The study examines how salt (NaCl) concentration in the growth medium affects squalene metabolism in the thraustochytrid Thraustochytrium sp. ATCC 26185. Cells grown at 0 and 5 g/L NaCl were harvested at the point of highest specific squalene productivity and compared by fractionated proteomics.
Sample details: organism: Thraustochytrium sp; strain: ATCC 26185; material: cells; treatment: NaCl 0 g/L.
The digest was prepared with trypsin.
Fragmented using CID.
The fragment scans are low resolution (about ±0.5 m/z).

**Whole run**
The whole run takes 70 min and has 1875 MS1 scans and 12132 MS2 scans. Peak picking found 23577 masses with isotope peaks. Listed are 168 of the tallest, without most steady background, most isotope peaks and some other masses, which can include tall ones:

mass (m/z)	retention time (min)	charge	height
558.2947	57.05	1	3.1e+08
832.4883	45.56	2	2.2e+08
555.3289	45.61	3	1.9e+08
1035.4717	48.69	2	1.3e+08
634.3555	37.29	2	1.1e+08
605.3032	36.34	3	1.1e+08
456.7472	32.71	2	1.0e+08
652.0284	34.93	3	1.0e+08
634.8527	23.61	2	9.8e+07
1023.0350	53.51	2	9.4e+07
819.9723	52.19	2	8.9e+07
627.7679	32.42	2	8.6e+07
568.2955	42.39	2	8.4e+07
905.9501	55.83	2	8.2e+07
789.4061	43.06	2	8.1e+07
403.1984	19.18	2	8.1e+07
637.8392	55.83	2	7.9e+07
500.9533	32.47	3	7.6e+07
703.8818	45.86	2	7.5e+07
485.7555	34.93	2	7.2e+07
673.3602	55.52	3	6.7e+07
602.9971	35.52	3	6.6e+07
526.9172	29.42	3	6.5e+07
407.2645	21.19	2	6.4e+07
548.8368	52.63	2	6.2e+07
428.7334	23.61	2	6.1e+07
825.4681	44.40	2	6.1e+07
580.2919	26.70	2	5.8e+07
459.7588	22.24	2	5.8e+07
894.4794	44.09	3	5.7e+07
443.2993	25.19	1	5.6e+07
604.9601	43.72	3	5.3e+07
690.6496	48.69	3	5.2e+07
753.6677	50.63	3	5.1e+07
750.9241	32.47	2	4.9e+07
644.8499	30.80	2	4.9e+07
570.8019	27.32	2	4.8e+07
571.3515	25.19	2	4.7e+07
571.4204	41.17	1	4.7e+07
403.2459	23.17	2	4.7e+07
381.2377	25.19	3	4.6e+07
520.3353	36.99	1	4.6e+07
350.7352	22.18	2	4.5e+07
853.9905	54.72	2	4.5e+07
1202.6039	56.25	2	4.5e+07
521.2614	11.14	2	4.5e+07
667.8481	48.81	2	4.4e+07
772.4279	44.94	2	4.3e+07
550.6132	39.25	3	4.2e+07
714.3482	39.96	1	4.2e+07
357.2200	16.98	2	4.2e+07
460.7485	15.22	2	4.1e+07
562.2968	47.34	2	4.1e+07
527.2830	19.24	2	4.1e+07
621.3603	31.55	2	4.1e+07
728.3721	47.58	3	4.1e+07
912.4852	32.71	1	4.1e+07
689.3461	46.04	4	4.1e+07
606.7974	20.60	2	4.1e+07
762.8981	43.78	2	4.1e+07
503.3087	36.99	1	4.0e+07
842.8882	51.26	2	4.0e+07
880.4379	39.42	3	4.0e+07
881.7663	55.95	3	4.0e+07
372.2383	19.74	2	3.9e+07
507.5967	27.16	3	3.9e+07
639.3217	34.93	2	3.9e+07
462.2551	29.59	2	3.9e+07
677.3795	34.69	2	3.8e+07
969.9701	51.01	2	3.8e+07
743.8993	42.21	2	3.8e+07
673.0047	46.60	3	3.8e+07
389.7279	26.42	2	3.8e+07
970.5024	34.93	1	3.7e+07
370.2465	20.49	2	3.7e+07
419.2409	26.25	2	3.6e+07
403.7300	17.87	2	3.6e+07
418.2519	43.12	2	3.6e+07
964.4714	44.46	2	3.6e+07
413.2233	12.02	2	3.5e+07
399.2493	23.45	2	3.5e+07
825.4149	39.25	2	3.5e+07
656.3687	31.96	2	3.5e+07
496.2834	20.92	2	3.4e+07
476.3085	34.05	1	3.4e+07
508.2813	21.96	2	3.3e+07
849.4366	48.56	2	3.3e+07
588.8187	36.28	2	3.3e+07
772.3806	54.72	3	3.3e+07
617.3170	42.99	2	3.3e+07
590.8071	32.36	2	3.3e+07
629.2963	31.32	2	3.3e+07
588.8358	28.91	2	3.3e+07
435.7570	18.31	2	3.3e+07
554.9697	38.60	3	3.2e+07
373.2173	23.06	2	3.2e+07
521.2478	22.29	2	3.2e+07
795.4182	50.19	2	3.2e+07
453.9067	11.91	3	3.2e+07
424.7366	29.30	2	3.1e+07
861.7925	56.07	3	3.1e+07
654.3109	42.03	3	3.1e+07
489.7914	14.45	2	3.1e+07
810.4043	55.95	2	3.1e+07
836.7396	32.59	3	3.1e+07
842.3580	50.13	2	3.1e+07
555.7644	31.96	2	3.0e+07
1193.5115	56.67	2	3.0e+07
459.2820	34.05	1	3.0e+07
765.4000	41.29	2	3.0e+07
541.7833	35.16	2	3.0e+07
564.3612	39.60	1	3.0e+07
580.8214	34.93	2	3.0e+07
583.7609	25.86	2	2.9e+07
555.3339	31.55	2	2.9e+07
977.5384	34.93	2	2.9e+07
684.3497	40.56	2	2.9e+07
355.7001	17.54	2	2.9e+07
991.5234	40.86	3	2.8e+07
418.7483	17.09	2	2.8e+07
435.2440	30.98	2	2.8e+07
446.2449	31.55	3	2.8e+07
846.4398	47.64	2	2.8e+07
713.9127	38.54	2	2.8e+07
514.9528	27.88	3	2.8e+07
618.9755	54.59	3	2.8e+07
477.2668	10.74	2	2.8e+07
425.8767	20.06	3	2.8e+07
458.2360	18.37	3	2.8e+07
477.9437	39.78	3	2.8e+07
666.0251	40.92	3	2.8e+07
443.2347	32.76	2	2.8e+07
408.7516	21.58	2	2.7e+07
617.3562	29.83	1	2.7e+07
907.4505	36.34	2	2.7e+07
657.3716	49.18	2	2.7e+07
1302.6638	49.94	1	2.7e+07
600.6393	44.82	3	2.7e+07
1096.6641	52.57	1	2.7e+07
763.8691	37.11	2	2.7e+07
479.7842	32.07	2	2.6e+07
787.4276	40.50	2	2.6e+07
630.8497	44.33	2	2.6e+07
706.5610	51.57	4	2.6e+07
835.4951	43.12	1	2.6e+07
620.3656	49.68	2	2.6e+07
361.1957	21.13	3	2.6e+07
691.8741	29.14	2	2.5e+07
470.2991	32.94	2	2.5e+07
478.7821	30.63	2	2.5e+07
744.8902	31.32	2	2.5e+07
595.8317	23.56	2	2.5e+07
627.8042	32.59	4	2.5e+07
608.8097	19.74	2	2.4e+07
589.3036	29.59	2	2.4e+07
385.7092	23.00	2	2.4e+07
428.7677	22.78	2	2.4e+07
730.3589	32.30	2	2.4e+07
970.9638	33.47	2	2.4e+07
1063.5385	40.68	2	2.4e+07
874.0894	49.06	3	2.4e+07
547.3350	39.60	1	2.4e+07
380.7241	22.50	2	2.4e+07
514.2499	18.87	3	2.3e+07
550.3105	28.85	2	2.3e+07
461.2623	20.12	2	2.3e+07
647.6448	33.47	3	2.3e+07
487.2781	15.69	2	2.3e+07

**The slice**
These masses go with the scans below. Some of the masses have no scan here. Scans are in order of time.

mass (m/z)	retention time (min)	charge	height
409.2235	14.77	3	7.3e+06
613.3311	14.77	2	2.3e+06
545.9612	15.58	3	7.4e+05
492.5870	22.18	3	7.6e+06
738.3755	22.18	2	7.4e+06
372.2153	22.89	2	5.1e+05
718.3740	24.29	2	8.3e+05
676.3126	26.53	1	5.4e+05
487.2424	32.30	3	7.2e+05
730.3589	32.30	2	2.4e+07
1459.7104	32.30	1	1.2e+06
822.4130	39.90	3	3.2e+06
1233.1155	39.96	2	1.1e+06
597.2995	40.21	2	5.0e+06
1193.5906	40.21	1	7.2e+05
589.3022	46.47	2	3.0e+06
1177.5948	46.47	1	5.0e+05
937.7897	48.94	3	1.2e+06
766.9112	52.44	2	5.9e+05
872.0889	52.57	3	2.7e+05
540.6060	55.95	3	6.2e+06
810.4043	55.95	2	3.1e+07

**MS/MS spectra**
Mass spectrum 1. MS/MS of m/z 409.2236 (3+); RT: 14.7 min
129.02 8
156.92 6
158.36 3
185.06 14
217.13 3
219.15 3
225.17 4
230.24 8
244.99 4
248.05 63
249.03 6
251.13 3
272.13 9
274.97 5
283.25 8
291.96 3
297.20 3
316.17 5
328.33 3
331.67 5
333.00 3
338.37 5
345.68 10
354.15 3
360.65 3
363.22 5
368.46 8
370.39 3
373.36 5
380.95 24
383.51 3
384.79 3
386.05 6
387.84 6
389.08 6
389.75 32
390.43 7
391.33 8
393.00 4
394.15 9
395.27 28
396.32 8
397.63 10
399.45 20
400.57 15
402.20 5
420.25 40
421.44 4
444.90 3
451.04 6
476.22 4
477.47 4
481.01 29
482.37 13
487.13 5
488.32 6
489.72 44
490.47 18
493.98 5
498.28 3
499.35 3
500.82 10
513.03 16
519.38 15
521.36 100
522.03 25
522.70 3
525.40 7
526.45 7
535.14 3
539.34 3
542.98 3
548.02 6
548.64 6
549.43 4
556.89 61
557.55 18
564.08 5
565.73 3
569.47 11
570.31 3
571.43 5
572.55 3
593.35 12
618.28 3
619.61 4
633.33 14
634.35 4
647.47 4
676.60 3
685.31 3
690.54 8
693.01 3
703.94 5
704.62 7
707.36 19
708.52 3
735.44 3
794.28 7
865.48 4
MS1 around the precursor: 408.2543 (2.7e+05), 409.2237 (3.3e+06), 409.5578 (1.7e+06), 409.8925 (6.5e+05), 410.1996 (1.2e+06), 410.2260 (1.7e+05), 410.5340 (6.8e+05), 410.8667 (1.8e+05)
Identified fragments: 248.05 [y2]; 363.22 [y3]; 420.25 [y4]; 519.38 [y5]; 633.33 [y6]; 521.36 [y10^2]; 556.89 [y11^2]; 185.06 [b2]; 272.13 [b3]; 593.35 [b6]; 707.36 [b7]; 489.72 [b10^2]; 230.24 [y2-H2O]; 481.01 [b10-H2O^2]; 345.68 [b7-NH3^2 or b7-H2O^2]; 421.44 [y4+i]; 634.35 [y6+i]; 708.52 [b7+i]
Sequences that fit:
1) LASHLANVGDTK: very strong

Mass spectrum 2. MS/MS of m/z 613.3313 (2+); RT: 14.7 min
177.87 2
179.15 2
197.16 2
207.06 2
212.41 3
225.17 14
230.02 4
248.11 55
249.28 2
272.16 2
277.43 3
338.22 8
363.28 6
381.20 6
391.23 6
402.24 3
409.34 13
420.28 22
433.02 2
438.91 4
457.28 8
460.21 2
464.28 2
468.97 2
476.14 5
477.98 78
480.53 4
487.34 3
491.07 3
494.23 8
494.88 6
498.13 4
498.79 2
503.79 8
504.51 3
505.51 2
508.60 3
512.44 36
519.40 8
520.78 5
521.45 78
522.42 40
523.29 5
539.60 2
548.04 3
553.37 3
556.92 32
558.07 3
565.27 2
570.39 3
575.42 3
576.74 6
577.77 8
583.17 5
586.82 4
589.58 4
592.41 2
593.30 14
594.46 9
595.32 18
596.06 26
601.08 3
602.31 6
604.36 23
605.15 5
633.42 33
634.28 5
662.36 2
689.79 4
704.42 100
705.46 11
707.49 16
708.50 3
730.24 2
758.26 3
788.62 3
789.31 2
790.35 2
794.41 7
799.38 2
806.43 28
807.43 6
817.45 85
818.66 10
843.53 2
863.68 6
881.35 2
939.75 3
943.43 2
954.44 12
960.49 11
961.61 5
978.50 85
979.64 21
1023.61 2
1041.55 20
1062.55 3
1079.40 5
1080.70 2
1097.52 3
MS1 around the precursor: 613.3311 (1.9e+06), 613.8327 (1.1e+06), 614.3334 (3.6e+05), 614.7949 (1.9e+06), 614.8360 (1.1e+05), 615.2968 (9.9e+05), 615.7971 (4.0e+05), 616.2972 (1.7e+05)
The same neutral mass as scan 1, in a different charge state and at about the same time. Recurring here: that scan's b7, y2, y3, y4, y5, y6, y10^2 and y11^2.
Identified fragments: 248.11 [y2]; 363.28 [y3]; 420.28 [y4]; 519.40 [y5]; 633.42 [y6]; 704.42 [y7]; 817.45 [y8]; 954.44 [y9]; 477.98 [y9^2]; 1041.55 [y10]; 521.45 [y10^2]; 556.92 [y11^2]; 272.16 [b3]; 593.30 [b6]; 707.49 [b7]; 806.43 [b8]; 978.50 [b10]; 402.24 [y4-H2O]; 1023.61 [y10-H2O]; 512.44 [y10-H2O^2]; 391.23 [b4-H2O]; 575.42 [b6-H2O]; 960.49 [b10-H2O]; 1062.55 [b11-NH3]; 381.20 [a4]; 494.23 [a5]; 409.34 [b4 or y8^2]; 604.36 [precursor-H2O^2]; 634.28 [y6+i]; 705.46 [y7+i]; 708.50 [b7+i]; 807.43 [b8+i]; 979.64 [b10+i]
Sequences that fit:
1) LASHLANVGDTK: very strong

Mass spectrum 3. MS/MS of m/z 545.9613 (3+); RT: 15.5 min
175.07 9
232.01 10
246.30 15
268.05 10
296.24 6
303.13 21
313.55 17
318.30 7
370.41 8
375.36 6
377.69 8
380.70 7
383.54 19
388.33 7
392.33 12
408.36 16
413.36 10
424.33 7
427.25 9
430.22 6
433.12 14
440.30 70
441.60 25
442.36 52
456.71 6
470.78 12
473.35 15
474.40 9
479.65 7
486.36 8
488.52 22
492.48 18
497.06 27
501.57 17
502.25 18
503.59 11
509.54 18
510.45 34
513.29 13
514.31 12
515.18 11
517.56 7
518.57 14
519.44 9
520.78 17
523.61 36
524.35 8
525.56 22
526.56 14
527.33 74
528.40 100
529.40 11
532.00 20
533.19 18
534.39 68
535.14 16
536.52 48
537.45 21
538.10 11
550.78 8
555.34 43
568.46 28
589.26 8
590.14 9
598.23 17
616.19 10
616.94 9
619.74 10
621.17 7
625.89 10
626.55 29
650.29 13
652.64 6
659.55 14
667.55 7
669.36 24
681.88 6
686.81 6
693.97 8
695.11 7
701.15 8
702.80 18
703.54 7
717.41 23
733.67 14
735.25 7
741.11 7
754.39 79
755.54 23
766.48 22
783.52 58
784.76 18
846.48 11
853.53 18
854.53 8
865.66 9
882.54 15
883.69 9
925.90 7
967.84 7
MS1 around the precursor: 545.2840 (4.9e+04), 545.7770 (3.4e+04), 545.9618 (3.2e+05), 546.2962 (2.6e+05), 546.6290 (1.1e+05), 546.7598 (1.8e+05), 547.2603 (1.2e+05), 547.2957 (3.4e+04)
Identified fragments: 175.07 [y1]; 232.01 [y2]; 303.13 [y3]; 440.30 [y4]; 568.46 [y5]; 669.36 [y6]; 783.52 [y7]; 392.33 [y7^2]; 882.54 [y8]; 555.34 [b5]; 626.55 [b6]; 754.39 [b7]; 377.69 [b7^2]; 853.53 [b8]; 427.25 [b8^2]; 535.14 [b10^2]; 667.55 [b12^2]; 424.33 [b4-H2O]; 755.54 [b7+i]; 854.53 [b8+i]; 883.69 [y8+i]
Sequences that fit:
1) RVADIAQVNTQHAGR: very strong

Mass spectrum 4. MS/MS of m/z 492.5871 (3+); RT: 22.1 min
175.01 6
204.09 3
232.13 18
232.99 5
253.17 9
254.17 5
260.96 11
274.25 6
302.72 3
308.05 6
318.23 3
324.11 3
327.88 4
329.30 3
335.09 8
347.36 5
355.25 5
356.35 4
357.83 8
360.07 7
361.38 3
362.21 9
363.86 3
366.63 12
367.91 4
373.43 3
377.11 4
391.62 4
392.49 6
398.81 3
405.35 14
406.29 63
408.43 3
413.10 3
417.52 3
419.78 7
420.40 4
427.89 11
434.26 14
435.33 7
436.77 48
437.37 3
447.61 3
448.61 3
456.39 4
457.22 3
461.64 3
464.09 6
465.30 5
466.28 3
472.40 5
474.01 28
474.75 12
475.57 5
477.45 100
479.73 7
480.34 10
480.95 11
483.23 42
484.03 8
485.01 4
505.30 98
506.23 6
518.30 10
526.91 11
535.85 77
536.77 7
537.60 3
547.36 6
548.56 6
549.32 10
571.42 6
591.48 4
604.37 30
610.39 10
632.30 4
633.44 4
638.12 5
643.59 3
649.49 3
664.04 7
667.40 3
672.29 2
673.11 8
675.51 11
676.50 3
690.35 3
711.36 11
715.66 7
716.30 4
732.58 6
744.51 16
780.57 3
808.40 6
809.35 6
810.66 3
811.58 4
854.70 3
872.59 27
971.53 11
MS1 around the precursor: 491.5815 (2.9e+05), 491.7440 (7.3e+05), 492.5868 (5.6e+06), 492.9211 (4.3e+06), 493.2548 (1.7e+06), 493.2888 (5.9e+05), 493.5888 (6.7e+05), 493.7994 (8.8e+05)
Identified fragments: 335.09 [y2]; 406.29 [y3]; 505.30 [y4]; 253.17 [y4^2]; 604.37 [y5]; 366.63 [y6^2]; 518.30 [b4]; 744.51 [b6]; 872.59 [b7]; 436.77 [b7^2]; 971.53 [b8]; 535.85 [b9^2]; 427.89 [b7-H2O^2]; 477.45 [b8-H2O^2]; 526.91 [b9-H2O^2]; 506.23 [y4+i]
Sequences that fit:
1) RPYTPEQVVAC[Carbamidomethyl]R: very strong

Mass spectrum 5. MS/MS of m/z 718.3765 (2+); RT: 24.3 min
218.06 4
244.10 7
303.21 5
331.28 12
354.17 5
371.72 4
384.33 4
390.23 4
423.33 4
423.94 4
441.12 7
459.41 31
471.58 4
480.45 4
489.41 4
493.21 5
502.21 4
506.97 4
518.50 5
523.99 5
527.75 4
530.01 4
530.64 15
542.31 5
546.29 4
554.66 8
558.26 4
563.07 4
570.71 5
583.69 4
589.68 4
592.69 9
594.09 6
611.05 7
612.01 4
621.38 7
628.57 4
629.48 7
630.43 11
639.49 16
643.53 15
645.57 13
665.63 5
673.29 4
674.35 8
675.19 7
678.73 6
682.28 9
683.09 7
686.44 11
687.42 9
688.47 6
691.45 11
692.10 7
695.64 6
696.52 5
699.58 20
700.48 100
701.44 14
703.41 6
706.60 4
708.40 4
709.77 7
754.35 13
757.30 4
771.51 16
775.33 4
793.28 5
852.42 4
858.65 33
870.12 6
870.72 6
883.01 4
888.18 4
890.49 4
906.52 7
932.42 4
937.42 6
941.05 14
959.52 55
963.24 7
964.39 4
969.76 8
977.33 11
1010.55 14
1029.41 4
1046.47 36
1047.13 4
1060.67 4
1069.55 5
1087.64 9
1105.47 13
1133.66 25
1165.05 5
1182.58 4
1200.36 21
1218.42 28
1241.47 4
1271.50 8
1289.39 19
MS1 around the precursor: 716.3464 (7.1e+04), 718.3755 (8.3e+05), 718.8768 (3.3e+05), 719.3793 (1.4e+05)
Identified fragments: 218.06 [y2]; 331.28 [y3]; 459.41 [y5]; 530.64 [y6]; 643.53 [y7]; 771.51 [y8]; 858.65 [y9]; 959.52 [y10]; 1046.47 [y11]; 1133.66 [y12]; 639.49 [y14^2]; 303.21 [b4]; 390.23 [b5]; 793.28 [b9]; 906.52 [b10]; 977.33 [b11]; 1105.47 [b13]; 1218.42 [b14]; 384.33 [y4-H2O]; 754.35 [y8-NH3]; 630.43 [y14-H2O^2]; 775.33 [b9-H2O]; 1087.64 [b13-H2O]
Sequences that fit:
1) SAGSSSTSQLAGAIAK: very strong

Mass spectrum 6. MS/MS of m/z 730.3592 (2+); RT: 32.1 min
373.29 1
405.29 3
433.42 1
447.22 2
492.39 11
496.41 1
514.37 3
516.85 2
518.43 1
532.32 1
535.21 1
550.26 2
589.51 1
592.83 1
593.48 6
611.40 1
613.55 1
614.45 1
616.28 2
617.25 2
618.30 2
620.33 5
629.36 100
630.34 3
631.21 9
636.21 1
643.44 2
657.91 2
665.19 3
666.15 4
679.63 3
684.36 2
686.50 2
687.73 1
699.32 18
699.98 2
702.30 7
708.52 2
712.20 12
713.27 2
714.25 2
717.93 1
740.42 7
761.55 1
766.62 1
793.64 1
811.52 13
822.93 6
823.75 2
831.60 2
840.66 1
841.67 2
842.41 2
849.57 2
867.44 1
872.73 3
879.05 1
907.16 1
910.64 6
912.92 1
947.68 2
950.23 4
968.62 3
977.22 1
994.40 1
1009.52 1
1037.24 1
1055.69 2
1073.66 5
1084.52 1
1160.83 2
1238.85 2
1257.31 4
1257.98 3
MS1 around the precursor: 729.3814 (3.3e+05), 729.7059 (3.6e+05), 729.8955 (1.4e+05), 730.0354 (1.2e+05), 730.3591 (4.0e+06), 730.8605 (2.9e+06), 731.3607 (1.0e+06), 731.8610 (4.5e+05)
Identified fragments: 405.29 [y3]; 492.39 [y4]; 593.48 [y5]; 740.42 [y6]; 811.52 [y7]; 910.64 [y8]; 1073.66 [y9]; 1160.83 [y10]; 629.36 [y11^2]; 968.62 [b9]
Sequences that fit:
1) TTPSYVAFTSTER: very strong

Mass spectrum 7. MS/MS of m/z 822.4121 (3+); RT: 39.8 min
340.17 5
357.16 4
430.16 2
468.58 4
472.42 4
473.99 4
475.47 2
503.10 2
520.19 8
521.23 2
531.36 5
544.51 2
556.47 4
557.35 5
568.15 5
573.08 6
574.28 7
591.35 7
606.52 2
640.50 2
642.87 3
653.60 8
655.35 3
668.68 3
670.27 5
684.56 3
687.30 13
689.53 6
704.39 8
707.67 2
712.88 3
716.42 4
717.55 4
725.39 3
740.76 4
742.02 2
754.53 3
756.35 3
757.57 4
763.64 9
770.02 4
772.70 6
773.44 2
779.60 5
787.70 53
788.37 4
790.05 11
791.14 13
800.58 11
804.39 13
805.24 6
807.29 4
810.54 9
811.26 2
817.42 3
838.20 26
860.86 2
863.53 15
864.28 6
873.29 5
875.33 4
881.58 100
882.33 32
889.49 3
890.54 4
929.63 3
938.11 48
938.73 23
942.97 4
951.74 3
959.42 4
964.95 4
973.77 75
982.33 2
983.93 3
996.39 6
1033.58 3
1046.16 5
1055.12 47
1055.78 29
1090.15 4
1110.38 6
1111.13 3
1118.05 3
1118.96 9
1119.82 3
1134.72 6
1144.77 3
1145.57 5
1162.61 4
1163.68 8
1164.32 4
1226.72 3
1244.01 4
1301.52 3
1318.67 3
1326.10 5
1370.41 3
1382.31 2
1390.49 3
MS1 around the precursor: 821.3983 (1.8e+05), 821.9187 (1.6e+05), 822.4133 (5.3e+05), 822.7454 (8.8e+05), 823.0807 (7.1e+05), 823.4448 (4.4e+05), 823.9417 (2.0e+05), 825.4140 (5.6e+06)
Identified fragments: 531.36 [y5]; 1134.72 [y10]; 787.70 [y14^2]; 838.20 [y15^2]; 881.58 [y16^2]; 938.11 [y17^2]; 973.77 [y18^2]; 1055.12 [y19^2]; 1118.96 [y20^2]; 357.16 [b3]; 520.19 [b4]; 591.35 [b5]; 704.39 [b6]; 791.14 [b7]; 687.30 [b6-NH3]; 521.23 [b4+i]
Sequences that fit:
1) NNQYAISTPVQDQFRGDGIVSR: very strong

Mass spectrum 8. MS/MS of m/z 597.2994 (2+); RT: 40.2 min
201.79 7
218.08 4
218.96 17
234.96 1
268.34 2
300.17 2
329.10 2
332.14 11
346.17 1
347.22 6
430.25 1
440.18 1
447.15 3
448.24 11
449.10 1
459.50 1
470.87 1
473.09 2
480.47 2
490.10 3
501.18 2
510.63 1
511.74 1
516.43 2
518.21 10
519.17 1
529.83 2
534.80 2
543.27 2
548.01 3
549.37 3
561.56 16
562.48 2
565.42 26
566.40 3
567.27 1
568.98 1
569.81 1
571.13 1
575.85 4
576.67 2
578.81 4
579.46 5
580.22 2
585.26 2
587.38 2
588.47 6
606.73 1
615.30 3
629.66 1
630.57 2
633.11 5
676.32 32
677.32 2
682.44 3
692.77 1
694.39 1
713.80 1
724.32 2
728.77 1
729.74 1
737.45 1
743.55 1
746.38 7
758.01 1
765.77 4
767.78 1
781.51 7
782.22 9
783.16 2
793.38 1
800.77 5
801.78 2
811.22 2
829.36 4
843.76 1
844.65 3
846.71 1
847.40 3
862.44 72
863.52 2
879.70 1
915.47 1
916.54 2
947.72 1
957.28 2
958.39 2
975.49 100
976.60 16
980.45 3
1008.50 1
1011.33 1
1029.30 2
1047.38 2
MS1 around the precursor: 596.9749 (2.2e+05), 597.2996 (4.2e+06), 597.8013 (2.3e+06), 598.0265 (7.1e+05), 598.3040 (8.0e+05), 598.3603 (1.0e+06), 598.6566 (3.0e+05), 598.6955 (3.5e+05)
Identified fragments: 218.08 [y2]; 347.22 [y3]; 448.24 [y4]; 676.32 [y6]; 862.44 [y7]; 975.49 [y8]; 561.56 [y9^2]; 218.96 [b2]; 332.14 [b3]; 518.21 [b4]; 633.11 [b5]; 746.38 [b6]; 847.40 [b7]; 1047.38 [b9]; 329.10 [y3-H2O]; 615.30 [b5-H2O]; 829.36 [b7-H2O]; 588.47 [precursor-H2O^2]; 449.10 [y4+i]; 519.17 [b4+i]; 677.32 [y6+i]; 863.52 [y7+i]; 976.60 [y8+i]
Sequences that fit:
1) AM[Oxidation]LWDLTEAK: very strong

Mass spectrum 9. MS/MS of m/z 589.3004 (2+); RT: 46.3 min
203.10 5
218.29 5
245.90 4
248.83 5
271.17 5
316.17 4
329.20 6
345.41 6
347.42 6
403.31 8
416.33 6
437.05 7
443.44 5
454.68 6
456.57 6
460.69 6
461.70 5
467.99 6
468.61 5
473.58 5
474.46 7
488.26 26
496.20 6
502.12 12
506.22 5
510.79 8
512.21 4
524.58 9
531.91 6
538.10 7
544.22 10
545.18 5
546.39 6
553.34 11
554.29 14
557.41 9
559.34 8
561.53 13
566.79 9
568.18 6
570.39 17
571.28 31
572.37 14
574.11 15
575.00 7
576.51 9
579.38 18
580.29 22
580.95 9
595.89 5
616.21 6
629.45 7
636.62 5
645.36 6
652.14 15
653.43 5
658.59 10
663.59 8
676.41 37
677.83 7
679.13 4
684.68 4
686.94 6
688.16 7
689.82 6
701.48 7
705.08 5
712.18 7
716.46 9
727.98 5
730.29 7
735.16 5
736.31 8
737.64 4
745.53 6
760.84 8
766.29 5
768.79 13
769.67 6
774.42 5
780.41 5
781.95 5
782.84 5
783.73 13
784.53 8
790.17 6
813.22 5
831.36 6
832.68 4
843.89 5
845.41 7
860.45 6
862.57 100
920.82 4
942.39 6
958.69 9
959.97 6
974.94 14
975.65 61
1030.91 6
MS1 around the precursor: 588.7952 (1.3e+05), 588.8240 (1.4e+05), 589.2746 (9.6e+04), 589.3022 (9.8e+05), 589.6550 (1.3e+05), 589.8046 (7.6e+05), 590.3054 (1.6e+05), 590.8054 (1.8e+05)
Against scan 8, the neutral mass is about 16.00 Da lighter. Shared peaks include that scan's y2, y3, y6, y7 and y8. Shifted by that mass: that scan's b2 to 203.10, b3 to 316.17, b4 to 502.12.
Identified fragments: 218.29 [y2]; 347.42 [y3]; 561.53 [y5]; 676.41 [y6]; 862.57 [y7]; 975.65 [y8]; 203.10 [b2]; 316.17 [b3]; 502.12 [b4]; 958.69 [y8-NH3]; 474.46 [a4]; 580.29 [precursor-H2O^2]
Sequences that fit:
1) AMLWDLTEAK: very strong

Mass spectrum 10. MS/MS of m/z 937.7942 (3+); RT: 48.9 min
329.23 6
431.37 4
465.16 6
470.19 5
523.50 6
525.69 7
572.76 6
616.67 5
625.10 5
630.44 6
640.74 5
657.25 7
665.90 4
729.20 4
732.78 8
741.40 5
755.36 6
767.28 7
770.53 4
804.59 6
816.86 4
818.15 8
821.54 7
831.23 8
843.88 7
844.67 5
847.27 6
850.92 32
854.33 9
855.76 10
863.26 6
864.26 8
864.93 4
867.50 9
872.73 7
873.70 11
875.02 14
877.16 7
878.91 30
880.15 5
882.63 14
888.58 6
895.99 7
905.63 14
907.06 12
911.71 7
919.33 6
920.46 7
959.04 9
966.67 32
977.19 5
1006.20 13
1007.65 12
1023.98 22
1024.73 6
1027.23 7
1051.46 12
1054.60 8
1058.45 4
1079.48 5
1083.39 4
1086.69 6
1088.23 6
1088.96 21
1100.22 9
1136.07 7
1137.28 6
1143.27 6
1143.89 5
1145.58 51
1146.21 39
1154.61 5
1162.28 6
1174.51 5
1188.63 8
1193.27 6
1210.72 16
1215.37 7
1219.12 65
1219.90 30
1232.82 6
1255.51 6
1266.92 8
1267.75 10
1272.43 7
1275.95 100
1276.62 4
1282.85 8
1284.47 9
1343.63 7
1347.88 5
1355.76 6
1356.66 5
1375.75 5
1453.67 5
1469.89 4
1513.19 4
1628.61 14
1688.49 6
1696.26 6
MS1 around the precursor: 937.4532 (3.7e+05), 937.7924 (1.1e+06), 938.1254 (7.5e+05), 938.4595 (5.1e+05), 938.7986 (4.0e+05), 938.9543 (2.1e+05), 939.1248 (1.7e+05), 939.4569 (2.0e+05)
Identified fragments: 882.63 [y7]; 1276.62 [y10]; 816.86 [y14^2]; 873.70 [y15^2]; 966.67 [y17^2]; 1023.98 [y18^2]; 1088.96 [y19^2]; 1145.58 [y20^2]; 1275.95 [y22^2]; 1219.12 [b21^2]; 1284.47 [b22^2]; 920.46 [b8-NH3]; 732.78 [b13^2 or b19^3]; 850.92 [b22-H2O^3 or y22^3]
Sequences that fit:
1) FIIFN[Deamidated]EDGEIVADAQHEHEQIMPK: moderate
2) FIIFNEDGEIVADAQHEHEQIMPK picked at isotope +1: very weak
Deamidation and a 13C precursor both add about 1 Da.

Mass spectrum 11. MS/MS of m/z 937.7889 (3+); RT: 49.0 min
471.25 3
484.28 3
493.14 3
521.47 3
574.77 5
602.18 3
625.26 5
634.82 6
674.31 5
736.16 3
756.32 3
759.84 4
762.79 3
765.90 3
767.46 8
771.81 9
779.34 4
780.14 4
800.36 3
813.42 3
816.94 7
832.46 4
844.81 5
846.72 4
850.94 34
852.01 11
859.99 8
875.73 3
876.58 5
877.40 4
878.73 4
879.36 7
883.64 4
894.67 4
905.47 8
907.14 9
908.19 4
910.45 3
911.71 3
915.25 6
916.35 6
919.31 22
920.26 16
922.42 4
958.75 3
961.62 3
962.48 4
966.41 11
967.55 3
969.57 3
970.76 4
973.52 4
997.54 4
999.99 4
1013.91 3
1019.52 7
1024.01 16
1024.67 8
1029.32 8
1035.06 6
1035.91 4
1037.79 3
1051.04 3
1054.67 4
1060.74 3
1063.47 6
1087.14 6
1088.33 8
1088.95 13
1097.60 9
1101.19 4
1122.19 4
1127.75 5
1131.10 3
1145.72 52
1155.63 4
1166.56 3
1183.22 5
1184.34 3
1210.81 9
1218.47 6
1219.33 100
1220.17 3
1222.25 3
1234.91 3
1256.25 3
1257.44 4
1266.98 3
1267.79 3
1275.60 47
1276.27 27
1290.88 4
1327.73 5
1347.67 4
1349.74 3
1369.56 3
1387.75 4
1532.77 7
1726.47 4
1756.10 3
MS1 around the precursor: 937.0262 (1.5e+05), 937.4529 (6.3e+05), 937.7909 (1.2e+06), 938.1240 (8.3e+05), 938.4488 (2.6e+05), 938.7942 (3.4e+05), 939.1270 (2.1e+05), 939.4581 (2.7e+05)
Identified fragments: 1347.67 [y11]; 767.46 [y13^2]; 816.94 [y14^2]; 966.41 [y17^2]; 1024.01 [y18^2]; 1145.72 [y20^2]; 1219.33 [y21^2]; 1275.60 [y22^2]; 850.94 [y22^3]; 879.36 [b7]; 919.31 [b8-NH3]; 1088.95 [y19^2 or b19-H2O^2]; 920.26 [b8-NH3+i]
Sequences that fit:
1) FIIFNEDGEIVADAQHEHEQIMPK picked at isotope +1: very strong

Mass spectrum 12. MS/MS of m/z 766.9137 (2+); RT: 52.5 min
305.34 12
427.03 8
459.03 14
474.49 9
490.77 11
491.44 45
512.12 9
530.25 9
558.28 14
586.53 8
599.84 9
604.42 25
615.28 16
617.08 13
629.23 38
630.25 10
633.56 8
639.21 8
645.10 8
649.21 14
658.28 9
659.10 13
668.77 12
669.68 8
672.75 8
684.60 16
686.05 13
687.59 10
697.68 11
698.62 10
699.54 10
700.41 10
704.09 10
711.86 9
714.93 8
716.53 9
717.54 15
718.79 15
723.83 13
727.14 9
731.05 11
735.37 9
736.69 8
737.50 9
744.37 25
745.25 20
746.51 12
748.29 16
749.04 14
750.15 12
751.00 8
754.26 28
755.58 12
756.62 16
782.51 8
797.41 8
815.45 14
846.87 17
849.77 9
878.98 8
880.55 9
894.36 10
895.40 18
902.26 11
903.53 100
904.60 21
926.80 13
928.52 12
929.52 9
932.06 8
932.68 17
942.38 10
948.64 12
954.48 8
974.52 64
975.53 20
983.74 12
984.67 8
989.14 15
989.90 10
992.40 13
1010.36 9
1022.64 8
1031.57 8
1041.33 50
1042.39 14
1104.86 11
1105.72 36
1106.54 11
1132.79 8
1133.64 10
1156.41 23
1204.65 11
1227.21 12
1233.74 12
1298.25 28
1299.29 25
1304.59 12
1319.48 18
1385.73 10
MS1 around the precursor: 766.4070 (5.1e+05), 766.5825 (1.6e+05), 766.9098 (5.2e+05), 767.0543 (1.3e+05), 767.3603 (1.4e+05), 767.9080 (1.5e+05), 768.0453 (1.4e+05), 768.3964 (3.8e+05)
Identified fragments: 305.34 [y3]; 491.44 [y5]; 604.42 [y6]; 717.54 [y7]; 903.53 [y9]; 974.52 [y10]; 1105.72 [y11]; 1204.65 [y12]; 1319.48 [y13]; 427.03 [b4]; 558.28 [b5]; 629.23 [b6]; 815.45 [b8]; 928.52 [b9]; 1041.33 [b10]; 1385.73 [b14]; 586.53 [y6-H2O]; 797.41 [b8-H2O]; 530.25 [a5]; 630.25 [b6+i]; 904.60 [y9+i]; 929.52 [b9+i]; 975.53 [y10+i]; 1042.39 [b10+i]; 1106.54 [y11+i]
Sequences that fit:
1) LVDVMAGELLDAASK picked at isotope +1: very strong

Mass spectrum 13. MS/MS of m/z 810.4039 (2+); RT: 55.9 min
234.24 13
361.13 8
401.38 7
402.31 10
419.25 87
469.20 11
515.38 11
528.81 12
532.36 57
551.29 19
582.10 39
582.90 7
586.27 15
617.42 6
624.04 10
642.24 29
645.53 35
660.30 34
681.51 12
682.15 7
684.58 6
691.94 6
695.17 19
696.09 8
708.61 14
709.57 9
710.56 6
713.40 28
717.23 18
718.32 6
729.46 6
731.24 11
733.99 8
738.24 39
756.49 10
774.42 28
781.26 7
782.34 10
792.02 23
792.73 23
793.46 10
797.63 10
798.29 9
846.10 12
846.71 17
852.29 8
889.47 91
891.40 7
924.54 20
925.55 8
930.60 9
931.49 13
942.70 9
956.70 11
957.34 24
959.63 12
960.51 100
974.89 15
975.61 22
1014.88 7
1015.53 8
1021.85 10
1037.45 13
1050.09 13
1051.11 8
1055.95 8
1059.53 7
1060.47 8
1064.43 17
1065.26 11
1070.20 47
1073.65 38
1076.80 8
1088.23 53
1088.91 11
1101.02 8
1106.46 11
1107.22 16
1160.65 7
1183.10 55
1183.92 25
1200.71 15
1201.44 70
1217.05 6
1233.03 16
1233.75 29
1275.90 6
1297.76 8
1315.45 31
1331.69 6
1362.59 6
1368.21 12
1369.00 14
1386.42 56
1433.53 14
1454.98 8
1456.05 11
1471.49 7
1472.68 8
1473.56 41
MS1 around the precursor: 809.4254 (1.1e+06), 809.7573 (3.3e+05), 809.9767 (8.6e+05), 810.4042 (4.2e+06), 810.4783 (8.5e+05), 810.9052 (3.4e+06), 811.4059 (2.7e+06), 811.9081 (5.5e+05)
Identified fragments: 234.24 [y2]; 419.25 [y4]; 532.36 [y5]; 645.53 [y6]; 774.42 [y7]; 889.47 [y8]; 960.51 [y9]; 1073.65 [y10]; 1233.75 [y11]; 617.42 [y11^2]; 1362.59 [y12]; 682.15 [y12^2]; 1433.53 [y13]; 660.30 [b6]; 731.24 [b7]; 975.61 [b9]; 1201.44 [b11]; 1315.45 [b12]; 1386.42 [b13]; 1473.56 [b14]; 401.38 [y4-H2O]; 515.38 [y5-NH3]; 756.49 [y7-H2O]; 642.24 [b6-H2O]; 713.40 [b7-H2O]; 957.34 [b9-H2O]; 1297.76 [b12-H2O]; 1060.47 [a10]
Sequences that fit:
1) SVAEC[Carbamidomethyl]LADEIINASK: very strong

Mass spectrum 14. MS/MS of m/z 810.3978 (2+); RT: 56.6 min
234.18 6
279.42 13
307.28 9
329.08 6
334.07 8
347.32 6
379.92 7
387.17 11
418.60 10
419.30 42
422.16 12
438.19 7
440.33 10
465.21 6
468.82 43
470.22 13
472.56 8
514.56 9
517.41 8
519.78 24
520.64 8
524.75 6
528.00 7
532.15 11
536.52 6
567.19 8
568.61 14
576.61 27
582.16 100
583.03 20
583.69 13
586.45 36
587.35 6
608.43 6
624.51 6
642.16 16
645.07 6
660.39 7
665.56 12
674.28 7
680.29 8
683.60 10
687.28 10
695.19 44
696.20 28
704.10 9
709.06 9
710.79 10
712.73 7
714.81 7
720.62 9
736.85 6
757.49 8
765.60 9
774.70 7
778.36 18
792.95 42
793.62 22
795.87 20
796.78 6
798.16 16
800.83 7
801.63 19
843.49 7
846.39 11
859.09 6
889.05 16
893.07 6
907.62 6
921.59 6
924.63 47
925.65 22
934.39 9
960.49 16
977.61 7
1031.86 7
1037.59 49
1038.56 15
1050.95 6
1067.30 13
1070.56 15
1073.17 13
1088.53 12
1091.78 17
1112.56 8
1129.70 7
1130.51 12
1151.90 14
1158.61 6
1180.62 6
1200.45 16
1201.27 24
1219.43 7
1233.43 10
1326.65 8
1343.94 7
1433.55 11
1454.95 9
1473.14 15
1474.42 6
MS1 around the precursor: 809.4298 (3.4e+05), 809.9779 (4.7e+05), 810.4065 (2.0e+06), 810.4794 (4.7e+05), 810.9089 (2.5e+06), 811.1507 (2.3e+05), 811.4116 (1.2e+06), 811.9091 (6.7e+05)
The same precursor as scan 13. Recurring here: scan 13's b11, y2, y4, y5, y9, y11 and y13.
Identified fragments: 234.18 [y2]; 419.30 [y4]; 532.15 [y5]; 960.49 [y9]; 1233.43 [y11]; 1433.55 [y13]; 387.17 [b4]; 846.39 [b8]; 1088.53 [b10]; 1201.27 [b11]; 642.16 [b6-H2O]
Sequences that fit:
1) SVAEC[Carbamidomethyl]LADEIINASK: very strong

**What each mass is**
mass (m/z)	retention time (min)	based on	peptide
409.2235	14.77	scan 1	LASHLANVGDTK
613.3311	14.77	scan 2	LASHLANVGDTK
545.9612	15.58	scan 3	RVADIAQVNTQHAGR
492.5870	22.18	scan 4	RPYTPEQVVAC[Carbamidomethyl]R
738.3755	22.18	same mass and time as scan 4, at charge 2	RPYTPEQVVAC[Carbamidomethyl]R
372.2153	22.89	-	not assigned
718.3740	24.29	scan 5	SAGSSSTSQLAGAIAK
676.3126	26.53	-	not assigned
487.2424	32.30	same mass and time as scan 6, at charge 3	TTPSYVAFTSTER
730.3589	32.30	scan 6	TTPSYVAFTSTER
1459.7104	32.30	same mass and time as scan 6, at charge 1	TTPSYVAFTSTER
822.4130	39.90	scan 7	NNQYAISTPVQDQFRGDGIVSR
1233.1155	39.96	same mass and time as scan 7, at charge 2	NNQYAISTPVQDQFRGDGIVSR
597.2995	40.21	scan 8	AM[Oxidation]LWDLTEAK
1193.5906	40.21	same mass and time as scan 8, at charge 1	AM[Oxidation]LWDLTEAK
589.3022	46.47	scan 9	AMLWDLTEAK
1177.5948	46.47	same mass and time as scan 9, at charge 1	AMLWDLTEAK
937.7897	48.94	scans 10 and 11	FIIFNEDGEIVADAQHEHEQIMPK picked at isotope +1
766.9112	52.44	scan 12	LVDVMAGELLDAASK picked at isotope +1
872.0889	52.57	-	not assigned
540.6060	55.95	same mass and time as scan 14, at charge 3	SVAEC[Carbamidomethyl]LADEIINASK
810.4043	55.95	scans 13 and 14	SVAEC[Carbamidomethyl]LADEIINASK